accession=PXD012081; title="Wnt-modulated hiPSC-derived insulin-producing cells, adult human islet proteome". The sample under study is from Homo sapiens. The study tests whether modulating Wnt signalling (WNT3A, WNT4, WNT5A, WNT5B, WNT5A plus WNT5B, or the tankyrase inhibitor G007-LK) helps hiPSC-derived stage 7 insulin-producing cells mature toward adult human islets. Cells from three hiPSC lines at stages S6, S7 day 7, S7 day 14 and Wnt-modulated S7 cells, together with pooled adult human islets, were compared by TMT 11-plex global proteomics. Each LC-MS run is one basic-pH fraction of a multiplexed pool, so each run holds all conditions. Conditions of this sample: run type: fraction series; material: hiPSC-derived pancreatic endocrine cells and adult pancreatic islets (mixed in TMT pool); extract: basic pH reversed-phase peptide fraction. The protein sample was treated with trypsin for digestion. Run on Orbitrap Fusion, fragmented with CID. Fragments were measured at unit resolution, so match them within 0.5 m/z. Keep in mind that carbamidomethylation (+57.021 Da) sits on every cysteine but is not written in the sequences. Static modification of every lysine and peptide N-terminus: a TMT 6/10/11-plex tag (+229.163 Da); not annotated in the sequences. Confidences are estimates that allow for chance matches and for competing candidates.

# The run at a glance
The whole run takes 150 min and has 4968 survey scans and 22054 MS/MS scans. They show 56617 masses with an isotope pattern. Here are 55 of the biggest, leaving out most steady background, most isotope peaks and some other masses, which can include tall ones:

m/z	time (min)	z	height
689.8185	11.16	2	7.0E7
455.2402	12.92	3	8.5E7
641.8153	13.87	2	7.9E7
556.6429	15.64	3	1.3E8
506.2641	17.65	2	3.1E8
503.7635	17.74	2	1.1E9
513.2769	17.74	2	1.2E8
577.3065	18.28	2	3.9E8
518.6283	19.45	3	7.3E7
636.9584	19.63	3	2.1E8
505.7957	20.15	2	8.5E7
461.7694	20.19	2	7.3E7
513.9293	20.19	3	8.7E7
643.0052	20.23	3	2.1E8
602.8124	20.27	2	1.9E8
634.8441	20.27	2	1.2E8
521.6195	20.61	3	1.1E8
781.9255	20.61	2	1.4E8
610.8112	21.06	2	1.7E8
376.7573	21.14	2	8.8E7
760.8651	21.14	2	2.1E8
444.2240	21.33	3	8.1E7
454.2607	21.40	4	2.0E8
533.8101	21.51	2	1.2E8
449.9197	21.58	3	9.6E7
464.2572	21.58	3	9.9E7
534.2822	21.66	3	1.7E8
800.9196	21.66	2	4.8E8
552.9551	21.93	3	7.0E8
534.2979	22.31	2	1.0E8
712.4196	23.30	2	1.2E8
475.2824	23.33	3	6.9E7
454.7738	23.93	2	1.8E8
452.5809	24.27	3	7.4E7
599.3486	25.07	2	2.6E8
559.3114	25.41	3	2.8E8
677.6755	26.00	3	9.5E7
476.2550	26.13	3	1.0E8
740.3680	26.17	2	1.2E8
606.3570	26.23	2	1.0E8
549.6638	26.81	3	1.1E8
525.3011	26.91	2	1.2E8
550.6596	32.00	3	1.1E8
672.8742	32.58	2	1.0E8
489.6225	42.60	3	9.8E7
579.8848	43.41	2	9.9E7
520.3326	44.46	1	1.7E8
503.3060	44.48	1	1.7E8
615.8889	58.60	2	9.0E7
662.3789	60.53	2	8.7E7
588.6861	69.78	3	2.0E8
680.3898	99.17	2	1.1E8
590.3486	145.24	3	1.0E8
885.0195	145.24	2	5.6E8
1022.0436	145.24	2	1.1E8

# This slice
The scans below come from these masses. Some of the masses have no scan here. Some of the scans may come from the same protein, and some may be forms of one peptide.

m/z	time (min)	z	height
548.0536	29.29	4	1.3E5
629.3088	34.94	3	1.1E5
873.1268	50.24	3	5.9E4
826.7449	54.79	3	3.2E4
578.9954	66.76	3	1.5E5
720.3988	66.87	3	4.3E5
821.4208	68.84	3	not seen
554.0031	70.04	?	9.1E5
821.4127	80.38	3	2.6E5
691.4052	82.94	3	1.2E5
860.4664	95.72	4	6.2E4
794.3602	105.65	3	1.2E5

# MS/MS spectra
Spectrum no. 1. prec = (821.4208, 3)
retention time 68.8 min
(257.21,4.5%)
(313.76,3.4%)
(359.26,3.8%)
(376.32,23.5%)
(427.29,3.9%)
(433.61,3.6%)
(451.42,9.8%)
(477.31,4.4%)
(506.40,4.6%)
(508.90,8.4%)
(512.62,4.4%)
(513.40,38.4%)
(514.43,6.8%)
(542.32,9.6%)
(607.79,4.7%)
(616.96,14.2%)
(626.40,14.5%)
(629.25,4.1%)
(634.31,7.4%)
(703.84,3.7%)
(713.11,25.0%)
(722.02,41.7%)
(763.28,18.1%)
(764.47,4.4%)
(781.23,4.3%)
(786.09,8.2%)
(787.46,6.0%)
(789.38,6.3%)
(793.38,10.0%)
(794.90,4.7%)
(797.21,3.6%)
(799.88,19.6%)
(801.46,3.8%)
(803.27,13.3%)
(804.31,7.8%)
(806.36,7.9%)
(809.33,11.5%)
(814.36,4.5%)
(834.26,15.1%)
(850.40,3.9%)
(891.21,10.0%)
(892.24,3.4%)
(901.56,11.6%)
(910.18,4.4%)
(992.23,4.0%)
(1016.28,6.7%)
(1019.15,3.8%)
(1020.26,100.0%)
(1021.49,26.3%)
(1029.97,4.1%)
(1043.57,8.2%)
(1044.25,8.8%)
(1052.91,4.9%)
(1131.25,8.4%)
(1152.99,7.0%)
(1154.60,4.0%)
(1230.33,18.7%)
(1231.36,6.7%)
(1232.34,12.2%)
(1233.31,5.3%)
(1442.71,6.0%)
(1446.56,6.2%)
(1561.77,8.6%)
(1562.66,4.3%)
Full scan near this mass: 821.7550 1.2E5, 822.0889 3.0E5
Best candidate: EFQEAGEPITDDSTSLHK [0.99]
Ions assigned: 257.21: y(2) 2+, 313.76: y(3) 2+, 376.32: y(1), 451.42: y(6) 2+, 508.90: y(7) 2+, 513.40: y(2), 514.43: y(2) M+1, 616.96: y(9) 2+, 626.40: y(3), 634.31: b(3), 722.02: y(11) 2+, 763.28: b(4), 764.47: b(4) M+1, 781.23: b(12) 2+, 786.09: y(12) 2+, 814.36: y(5), 834.26: b(5), 850.40: y(14) 2+, 891.21: b(6), 892.24: b(6) M+1, 901.56: y(6), 1016.28: y(7), 1020.26: b(7), 1044.25: b(17) 2+, 1131.25: y(8), 1230.33: b(9), 1231.36: b(9) M+1, 1232.34: y(9), 1233.31: y(9) M+1, 1442.71: y(11), 1446.56: b(11), 1561.77: b(12), 1562.66: b(12) M+1

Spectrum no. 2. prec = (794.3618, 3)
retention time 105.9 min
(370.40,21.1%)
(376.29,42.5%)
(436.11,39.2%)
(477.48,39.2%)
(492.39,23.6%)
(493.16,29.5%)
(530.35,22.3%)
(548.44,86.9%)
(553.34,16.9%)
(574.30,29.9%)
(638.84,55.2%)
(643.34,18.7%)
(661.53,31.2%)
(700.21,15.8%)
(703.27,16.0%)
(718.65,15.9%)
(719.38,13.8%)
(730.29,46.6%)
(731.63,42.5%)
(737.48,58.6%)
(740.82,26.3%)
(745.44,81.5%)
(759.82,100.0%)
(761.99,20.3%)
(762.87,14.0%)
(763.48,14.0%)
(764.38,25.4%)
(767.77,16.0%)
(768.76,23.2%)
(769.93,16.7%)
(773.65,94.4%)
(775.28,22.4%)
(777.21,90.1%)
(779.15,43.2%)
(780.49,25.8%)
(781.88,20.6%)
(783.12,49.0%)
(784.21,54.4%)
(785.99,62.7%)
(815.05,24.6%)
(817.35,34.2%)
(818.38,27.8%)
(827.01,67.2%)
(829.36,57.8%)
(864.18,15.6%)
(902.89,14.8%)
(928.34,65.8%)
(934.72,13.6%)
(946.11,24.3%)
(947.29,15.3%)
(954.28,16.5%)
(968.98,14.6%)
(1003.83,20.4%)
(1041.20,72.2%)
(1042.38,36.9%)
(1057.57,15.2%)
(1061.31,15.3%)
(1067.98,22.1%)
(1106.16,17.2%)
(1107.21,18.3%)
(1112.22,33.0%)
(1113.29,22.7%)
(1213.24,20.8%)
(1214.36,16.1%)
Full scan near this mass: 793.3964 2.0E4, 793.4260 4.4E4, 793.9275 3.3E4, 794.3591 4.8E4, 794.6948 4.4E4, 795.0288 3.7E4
Best candidate: ADHWMLYECESPWAGGSR [0.65]
Ions assigned: 370.40: b(4) 2+, 376.29: y(4), 492.39: b(6) 2+, 553.34: b(3), 700.21: y(12) 2+, 718.65: b(9) 2+, 730.29: y(7), 783.12: b(10) 2+, 817.35: y(8), 1003.83: b(14) 2+, 1041.20: y(17) 2+

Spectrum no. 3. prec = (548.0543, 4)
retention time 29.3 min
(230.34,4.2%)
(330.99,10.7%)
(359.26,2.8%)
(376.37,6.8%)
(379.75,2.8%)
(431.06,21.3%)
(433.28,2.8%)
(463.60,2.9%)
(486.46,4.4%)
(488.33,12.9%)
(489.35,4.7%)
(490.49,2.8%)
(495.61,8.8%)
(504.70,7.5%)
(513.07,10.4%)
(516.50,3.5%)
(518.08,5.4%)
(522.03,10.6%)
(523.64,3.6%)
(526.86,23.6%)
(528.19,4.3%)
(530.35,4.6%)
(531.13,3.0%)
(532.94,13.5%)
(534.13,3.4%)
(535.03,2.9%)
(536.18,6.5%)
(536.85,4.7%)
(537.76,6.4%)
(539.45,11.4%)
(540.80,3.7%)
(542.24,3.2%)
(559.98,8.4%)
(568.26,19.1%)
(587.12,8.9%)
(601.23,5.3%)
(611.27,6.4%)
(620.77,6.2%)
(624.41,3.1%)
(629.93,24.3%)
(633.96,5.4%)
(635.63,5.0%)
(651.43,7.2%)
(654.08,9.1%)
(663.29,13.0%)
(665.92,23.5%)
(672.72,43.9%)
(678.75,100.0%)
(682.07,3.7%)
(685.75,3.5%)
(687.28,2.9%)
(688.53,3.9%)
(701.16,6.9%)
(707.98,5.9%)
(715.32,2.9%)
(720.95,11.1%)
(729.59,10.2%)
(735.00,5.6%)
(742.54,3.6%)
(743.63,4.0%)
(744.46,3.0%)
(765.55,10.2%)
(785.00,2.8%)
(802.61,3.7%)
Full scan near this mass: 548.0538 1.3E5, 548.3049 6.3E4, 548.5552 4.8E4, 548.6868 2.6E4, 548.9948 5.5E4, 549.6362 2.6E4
Best candidate: EEVQSLREEAEKQR [0.99]
Ions assigned: 359.26: b(1), 431.06: y(5) 2+, 488.33: b(2), 489.35: b(2) M+1, 495.61: y(6) 2+, 559.98: y(7) 2+, 568.26: y(12) 3+, 587.12: b(3), 672.72: b(13) 3+, 715.32: b(4), 765.55: b(11) 2+

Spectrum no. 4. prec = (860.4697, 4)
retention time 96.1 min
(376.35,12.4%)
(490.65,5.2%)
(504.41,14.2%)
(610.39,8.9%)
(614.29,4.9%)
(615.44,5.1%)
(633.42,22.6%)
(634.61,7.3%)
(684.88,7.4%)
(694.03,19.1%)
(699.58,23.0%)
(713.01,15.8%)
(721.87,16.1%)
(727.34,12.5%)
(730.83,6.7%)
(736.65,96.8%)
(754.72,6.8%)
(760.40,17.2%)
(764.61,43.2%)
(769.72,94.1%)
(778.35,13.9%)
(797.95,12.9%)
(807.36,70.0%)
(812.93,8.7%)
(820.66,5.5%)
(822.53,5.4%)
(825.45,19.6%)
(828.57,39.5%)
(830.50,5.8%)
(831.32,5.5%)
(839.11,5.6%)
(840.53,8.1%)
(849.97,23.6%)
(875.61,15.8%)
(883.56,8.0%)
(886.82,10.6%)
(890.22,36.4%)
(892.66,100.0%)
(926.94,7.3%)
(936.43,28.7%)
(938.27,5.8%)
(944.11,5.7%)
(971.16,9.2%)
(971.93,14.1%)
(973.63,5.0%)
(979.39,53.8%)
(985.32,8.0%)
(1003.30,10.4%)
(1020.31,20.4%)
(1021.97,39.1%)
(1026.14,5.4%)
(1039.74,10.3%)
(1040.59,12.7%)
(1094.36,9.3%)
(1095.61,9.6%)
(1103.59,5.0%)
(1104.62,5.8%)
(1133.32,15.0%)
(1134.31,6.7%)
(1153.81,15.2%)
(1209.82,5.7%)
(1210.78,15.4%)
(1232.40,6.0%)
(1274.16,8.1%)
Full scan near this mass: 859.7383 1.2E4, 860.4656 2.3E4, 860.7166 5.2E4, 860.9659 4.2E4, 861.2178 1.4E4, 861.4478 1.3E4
Best candidate: QHDQLEAQKLEYHQVIQQMEQK [0.99]
Ions assigned: 376.35: y(1), 504.41: y(2), 610.39: b(3), 615.44: y(3)-H2O, 633.42: y(3), 634.61: y(3) M+1, 694.03: b(13) 3+, 736.65: b(14) 3+, 764.61: y(4), 769.72: b(15) 3+, 807.36: b(16) 3+, 820.66: y(16) 3+, 825.45: b(10) 2+, 849.97: b(17) 3+, 890.22: b(11) 2+, 892.66: y(5), 936.43: b(19) 3+, 971.93: b(12) 2+, 979.39: b(20) 3+, 1021.97: b(21) 3+, 1153.81: b(15) 2+, 1274.16: b(17) 2+

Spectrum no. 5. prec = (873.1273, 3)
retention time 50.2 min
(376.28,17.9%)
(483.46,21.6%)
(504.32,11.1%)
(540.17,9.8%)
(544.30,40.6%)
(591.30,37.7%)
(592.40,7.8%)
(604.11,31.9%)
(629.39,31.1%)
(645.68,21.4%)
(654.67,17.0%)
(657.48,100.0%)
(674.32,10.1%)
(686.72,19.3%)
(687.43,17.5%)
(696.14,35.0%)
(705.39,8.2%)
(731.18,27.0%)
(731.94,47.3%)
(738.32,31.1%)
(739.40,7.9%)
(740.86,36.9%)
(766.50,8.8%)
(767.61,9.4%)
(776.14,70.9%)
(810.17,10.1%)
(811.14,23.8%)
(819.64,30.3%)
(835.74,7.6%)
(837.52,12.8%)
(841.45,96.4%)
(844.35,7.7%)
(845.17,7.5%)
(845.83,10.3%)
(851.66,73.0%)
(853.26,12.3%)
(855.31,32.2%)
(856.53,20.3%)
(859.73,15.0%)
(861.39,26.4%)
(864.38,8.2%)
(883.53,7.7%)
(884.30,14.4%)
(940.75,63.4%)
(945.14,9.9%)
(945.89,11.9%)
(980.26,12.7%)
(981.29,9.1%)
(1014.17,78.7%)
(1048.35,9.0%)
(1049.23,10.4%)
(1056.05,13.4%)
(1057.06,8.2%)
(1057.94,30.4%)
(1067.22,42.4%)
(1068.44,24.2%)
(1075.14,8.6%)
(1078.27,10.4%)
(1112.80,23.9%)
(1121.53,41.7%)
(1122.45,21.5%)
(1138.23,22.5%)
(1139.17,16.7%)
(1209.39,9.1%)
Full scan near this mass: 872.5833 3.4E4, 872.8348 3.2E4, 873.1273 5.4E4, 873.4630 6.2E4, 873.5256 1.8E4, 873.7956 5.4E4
Best candidate: HSPAGSQALQTTAASELM[Oxidation]SQK [0.99]
Ions assigned: 376.28: y(1), 483.46: b(8) 2+, 504.32: y(2), 591.30: y(3), 592.40: y(3) M+1, 604.11: b(10) 2+, 654.67: b(11) 2+, 738.32: y(4), 739.40: y(4) M+1, 740.86: b(13) 2+, 766.50: b(6), 776.14: b(14) 2+, 819.64: b(15) 2+, 851.66: y(5), 884.30: b(16) 2+, 940.75: b(17) 2+, 980.26: y(6), 981.29: y(6) M+1, 1014.17: b(18) 2+, 1057.94: b(19) 2+, 1067.22: y(7), 1121.53: b(20) 2+, 1209.39: y(9)

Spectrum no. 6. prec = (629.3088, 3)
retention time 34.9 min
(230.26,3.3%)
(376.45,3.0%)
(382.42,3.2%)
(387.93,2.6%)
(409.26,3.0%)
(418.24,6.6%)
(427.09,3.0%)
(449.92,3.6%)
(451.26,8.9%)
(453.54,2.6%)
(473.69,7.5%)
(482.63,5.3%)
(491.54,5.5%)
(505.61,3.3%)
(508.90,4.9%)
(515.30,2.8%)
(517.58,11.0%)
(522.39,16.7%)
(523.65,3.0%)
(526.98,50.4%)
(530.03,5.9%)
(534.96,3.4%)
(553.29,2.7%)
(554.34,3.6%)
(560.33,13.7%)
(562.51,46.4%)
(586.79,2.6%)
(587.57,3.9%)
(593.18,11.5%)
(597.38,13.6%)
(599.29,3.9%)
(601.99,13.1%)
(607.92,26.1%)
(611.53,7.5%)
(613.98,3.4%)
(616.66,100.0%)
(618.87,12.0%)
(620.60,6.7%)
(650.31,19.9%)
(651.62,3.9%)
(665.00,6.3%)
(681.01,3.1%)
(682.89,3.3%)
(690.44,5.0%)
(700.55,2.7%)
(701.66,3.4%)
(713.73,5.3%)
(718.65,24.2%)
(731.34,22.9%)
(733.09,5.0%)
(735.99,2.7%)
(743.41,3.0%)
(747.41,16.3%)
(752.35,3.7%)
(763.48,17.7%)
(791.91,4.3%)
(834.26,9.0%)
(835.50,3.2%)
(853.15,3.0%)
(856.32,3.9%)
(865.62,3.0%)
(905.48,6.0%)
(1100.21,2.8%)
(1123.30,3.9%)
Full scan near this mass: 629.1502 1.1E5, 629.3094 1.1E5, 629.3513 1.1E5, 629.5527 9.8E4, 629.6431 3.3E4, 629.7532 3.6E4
Best candidate: QFCSTQAALQAM[Oxidation]ER [0.99]
Ions assigned: 451.26: y(3), 517.58: y(9) 2+, 522.39: y(4), 526.98: b(7) 2+, 562.51: b(8) 2+, 611.53: y(11) 2+, 618.87: b(9) 2+, 650.31: y(5), 718.65: b(11) 2+, 752.35: b(4), 763.48: y(6), 791.91: b(12) 2+, 834.26: y(7), 905.48: y(8)

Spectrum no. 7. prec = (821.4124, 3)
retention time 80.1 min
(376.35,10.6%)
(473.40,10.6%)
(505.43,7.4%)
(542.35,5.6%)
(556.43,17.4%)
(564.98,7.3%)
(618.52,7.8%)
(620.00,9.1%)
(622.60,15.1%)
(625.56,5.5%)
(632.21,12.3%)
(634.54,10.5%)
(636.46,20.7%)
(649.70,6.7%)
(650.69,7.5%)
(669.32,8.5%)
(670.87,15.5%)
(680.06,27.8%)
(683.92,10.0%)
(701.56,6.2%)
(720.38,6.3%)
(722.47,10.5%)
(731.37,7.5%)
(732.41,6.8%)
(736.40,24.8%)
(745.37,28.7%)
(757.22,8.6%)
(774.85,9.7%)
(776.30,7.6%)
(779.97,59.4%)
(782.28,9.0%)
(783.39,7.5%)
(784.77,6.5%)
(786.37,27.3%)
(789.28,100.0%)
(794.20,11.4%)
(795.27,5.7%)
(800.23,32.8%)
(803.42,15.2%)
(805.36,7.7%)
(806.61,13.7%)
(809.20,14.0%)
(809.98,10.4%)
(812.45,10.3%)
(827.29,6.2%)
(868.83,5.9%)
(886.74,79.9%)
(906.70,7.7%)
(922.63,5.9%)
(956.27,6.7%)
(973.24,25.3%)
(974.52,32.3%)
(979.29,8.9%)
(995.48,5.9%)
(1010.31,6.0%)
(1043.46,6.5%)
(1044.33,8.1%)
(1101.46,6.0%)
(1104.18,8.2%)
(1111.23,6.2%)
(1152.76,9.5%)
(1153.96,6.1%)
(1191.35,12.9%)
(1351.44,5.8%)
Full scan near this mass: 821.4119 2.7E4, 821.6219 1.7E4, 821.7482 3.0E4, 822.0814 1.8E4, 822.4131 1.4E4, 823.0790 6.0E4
Best candidate: ENPVGTFHCSMSPGNLEK [0.99]
Ions assigned: 376.35: y(1), 473.40: b(2), 505.43: y(2), 542.35: a(3), 556.43: b(8) 2+, 618.52: y(3), 636.46: b(9) 2+, 669.32: b(4), 670.87: b(10)-H2O 2+, 680.06: b(10) 2+, 779.97: b(12)-H2O 2+, 789.28: y(5) or b(12) 2+, 827.29: b(6), 868.83: y(13) 2+, 886.74: y(6), 974.52: b(7), 979.29: b(16) 2+, 995.48: y(16) 2+, 1044.33: b(17) 2+

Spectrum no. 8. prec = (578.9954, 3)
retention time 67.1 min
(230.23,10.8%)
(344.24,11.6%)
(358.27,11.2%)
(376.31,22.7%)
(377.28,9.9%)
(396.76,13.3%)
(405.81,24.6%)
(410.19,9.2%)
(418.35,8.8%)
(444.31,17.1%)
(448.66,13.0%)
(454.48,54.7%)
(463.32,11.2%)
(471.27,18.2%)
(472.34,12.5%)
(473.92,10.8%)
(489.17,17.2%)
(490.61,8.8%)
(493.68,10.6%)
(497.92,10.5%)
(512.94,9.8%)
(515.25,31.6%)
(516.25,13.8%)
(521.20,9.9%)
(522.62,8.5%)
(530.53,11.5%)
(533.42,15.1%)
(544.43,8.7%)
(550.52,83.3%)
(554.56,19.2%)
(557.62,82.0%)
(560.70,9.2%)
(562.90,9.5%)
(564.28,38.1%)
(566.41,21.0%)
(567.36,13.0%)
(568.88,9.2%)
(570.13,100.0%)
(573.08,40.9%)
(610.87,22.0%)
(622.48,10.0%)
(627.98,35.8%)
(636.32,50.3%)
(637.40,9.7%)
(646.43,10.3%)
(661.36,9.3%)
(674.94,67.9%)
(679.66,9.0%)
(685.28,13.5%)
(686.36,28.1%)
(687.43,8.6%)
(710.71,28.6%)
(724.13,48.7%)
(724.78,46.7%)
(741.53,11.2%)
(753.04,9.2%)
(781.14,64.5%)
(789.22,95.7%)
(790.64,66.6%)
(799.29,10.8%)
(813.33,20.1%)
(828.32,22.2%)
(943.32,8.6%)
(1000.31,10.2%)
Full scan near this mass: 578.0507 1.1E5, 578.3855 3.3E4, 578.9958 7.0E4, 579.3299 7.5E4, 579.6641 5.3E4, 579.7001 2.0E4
Best candidate: YQDRDSLIAGVIR [0.99]
Ions assigned: 396.76: b(4) 2+, 444.31: y(4), 454.48: b(5) 2+, 497.92: b(6) 2+, 515.25: y(5), 516.25: y(5) M+1, 521.20: b(2), 550.52: y(10) 2+, 554.56: b(7) 2+, 573.08: prec-H2O 3+, 610.87: b(8) 2+, 636.32: b(3), 637.40: b(3) M+1, 646.43: b(9) 2+, 674.94: b(10) 2+, 724.13: b(11) 2+, 741.53: y(7), 781.14: b(12) 2+, 828.32: y(8), 943.32: y(9)

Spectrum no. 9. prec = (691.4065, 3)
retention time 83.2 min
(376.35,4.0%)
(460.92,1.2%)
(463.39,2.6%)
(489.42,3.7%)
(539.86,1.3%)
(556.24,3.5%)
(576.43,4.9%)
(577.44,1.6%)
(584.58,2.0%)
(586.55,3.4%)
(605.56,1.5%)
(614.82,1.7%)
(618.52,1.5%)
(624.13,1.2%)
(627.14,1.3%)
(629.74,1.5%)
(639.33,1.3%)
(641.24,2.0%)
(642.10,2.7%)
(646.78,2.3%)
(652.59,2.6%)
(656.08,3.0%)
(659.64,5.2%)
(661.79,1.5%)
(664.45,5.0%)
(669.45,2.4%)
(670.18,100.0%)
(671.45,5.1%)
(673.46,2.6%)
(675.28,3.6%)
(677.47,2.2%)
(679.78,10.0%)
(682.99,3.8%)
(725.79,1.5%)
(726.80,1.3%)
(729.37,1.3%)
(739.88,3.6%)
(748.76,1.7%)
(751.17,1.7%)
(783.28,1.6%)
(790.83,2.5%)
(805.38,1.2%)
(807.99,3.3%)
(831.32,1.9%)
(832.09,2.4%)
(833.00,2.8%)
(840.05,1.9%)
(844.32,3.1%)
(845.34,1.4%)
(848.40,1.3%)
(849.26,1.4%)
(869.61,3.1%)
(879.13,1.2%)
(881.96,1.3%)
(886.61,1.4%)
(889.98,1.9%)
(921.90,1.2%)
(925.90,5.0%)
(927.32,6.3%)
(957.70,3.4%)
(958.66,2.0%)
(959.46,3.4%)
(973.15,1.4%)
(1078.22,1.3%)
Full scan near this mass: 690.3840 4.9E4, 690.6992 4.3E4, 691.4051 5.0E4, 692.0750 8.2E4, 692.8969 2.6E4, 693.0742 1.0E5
Best candidate: ASYAEQLSM[Oxidation]LKK [0.90]
Ions assigned: 376.35: y(1), 670.18: b(10) 2+

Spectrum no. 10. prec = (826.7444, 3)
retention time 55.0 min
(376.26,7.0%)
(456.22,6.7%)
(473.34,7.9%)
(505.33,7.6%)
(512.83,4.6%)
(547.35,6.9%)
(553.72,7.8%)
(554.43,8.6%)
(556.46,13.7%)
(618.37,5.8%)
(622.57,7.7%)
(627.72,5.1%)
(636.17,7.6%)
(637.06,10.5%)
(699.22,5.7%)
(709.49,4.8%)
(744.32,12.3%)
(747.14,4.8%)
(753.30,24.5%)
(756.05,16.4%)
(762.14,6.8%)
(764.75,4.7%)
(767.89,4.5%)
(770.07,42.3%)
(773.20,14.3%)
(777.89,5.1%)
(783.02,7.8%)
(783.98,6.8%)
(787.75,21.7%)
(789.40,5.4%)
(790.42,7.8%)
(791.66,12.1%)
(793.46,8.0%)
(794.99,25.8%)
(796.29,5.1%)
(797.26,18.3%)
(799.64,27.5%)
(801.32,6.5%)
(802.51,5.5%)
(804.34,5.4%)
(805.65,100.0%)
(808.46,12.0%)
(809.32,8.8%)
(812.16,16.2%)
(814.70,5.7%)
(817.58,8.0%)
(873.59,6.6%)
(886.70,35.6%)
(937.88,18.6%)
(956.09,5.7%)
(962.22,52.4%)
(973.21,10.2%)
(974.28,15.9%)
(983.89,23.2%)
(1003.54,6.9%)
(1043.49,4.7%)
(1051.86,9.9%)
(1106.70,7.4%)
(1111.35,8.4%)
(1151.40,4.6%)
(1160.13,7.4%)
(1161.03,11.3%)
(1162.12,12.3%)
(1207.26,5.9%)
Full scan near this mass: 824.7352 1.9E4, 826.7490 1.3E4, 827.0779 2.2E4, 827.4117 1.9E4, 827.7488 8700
Compared with scan 7, this peptide measures about 16.00 Da heavier. The peaks in common include that scan's b(7), b(8) 2+, b(9) 2+, y(1), y(2), y(3) and y(6). Shifted by that mass, divided by the ion's charge: that scan's y(16) 2+ to 1003.54.
Best candidate: ENPVGTFHCSM[Oxidation]SPGNLEK [0.99]
Ions assigned: 376.26: y(1), 505.33: y(2), 556.46: b(8) 2+, 618.37: y(3), 636.17: b(9) 2+, 637.06: y(15) 3+, 753.30: b(11) 2+ or y(11) 2+, 787.75: b(12)-H2O 2+, 789.40: y(5), 797.26: b(12) 2+, 886.70: y(6), 973.21: y(7), 974.28: b(7), 1003.54: y(16) 2+, 1111.35: b(8)

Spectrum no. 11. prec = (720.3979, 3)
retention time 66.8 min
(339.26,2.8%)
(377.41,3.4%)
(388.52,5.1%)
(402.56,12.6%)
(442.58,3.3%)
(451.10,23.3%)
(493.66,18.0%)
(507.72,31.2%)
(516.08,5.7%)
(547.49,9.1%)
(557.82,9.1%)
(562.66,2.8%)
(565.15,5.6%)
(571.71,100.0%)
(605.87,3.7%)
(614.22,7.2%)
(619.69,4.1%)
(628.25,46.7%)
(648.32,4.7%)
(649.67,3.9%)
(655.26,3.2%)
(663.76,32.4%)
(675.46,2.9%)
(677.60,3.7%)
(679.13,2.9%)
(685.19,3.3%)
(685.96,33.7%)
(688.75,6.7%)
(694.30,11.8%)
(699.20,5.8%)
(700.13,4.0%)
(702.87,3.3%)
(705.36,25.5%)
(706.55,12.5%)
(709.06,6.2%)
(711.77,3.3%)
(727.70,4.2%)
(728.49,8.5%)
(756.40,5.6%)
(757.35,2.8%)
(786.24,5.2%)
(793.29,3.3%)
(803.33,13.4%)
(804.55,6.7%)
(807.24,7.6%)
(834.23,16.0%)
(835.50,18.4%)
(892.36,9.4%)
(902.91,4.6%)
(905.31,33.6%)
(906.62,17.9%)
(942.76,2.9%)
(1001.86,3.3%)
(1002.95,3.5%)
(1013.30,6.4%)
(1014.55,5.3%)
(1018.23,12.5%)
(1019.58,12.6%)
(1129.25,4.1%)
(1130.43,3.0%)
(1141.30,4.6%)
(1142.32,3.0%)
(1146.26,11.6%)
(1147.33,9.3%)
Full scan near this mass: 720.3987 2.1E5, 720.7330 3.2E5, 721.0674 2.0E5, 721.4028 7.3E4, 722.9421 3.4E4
Best candidate: RASMQPIQIAEGTGITTR [0.99]
Ions assigned: 402.56: b(5) 2+, 451.10: b(6) 2+, 507.72: b(7) 2+, 571.71: b(8) 2+, 628.25: b(9) 2+, 648.32: y(6), 663.76: b(10) 2+, 705.36: y(7), 706.55: y(7) M+1, 756.40: b(12) 2+, 786.24: b(5)-NH3, 803.33: b(5), 834.23: y(8), 835.50: b(14) 2+, 892.36: b(15) 2+, 905.31: y(9), 1013.30: b(7), 1018.23: y(10), 1146.26: y(11), 1147.33: y(11) M+1

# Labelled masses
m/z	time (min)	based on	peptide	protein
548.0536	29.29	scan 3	EEVQSLREEAEKQR	NUMA1
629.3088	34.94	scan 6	QFCSTQAALQAM[Oxidation]ER	NUMA1
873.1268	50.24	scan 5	HSPAGSQALQTTAASELM[Oxidation]SQK	NFXL1
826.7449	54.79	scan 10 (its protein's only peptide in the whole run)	ENPVGTFHCSM[Oxidation]SPGNLEK	PTPN9 (rests on one peptide)
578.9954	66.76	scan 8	YQDRDSLIAGVIR	TBC1D17
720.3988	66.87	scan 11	RASMQPIQIAEGTGITTR	NUMA1
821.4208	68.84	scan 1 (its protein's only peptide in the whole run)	EFQEAGEPITDDSTSLHK	FYCO1 (rests on one peptide)
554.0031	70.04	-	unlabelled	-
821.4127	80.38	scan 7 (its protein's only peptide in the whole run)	ENPVGTFHCSMSPGNLEK	PTPN9 (rests on one peptide)
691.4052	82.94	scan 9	ASYAEQLSM[Oxidation]LKK	NUMA1
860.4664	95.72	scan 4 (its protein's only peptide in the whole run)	QHDQLEAQKLEYHQVIQQMEQK	NUCB2 (rests on one peptide)
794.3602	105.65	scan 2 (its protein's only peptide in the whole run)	ADHWMLYECESPWAGGSR (uncertain)	ACOT8, if the peptide is right (rests on one peptide)

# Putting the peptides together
- Scans 3, 6, 9 and 11: 4 peptides of Nuclear mitotic apparatus protein 1 (NUMA1, Q14980). These scans cover residues 959-972, 1292-1305, 1431-1442 and 1967-1984 of its 2115 residues.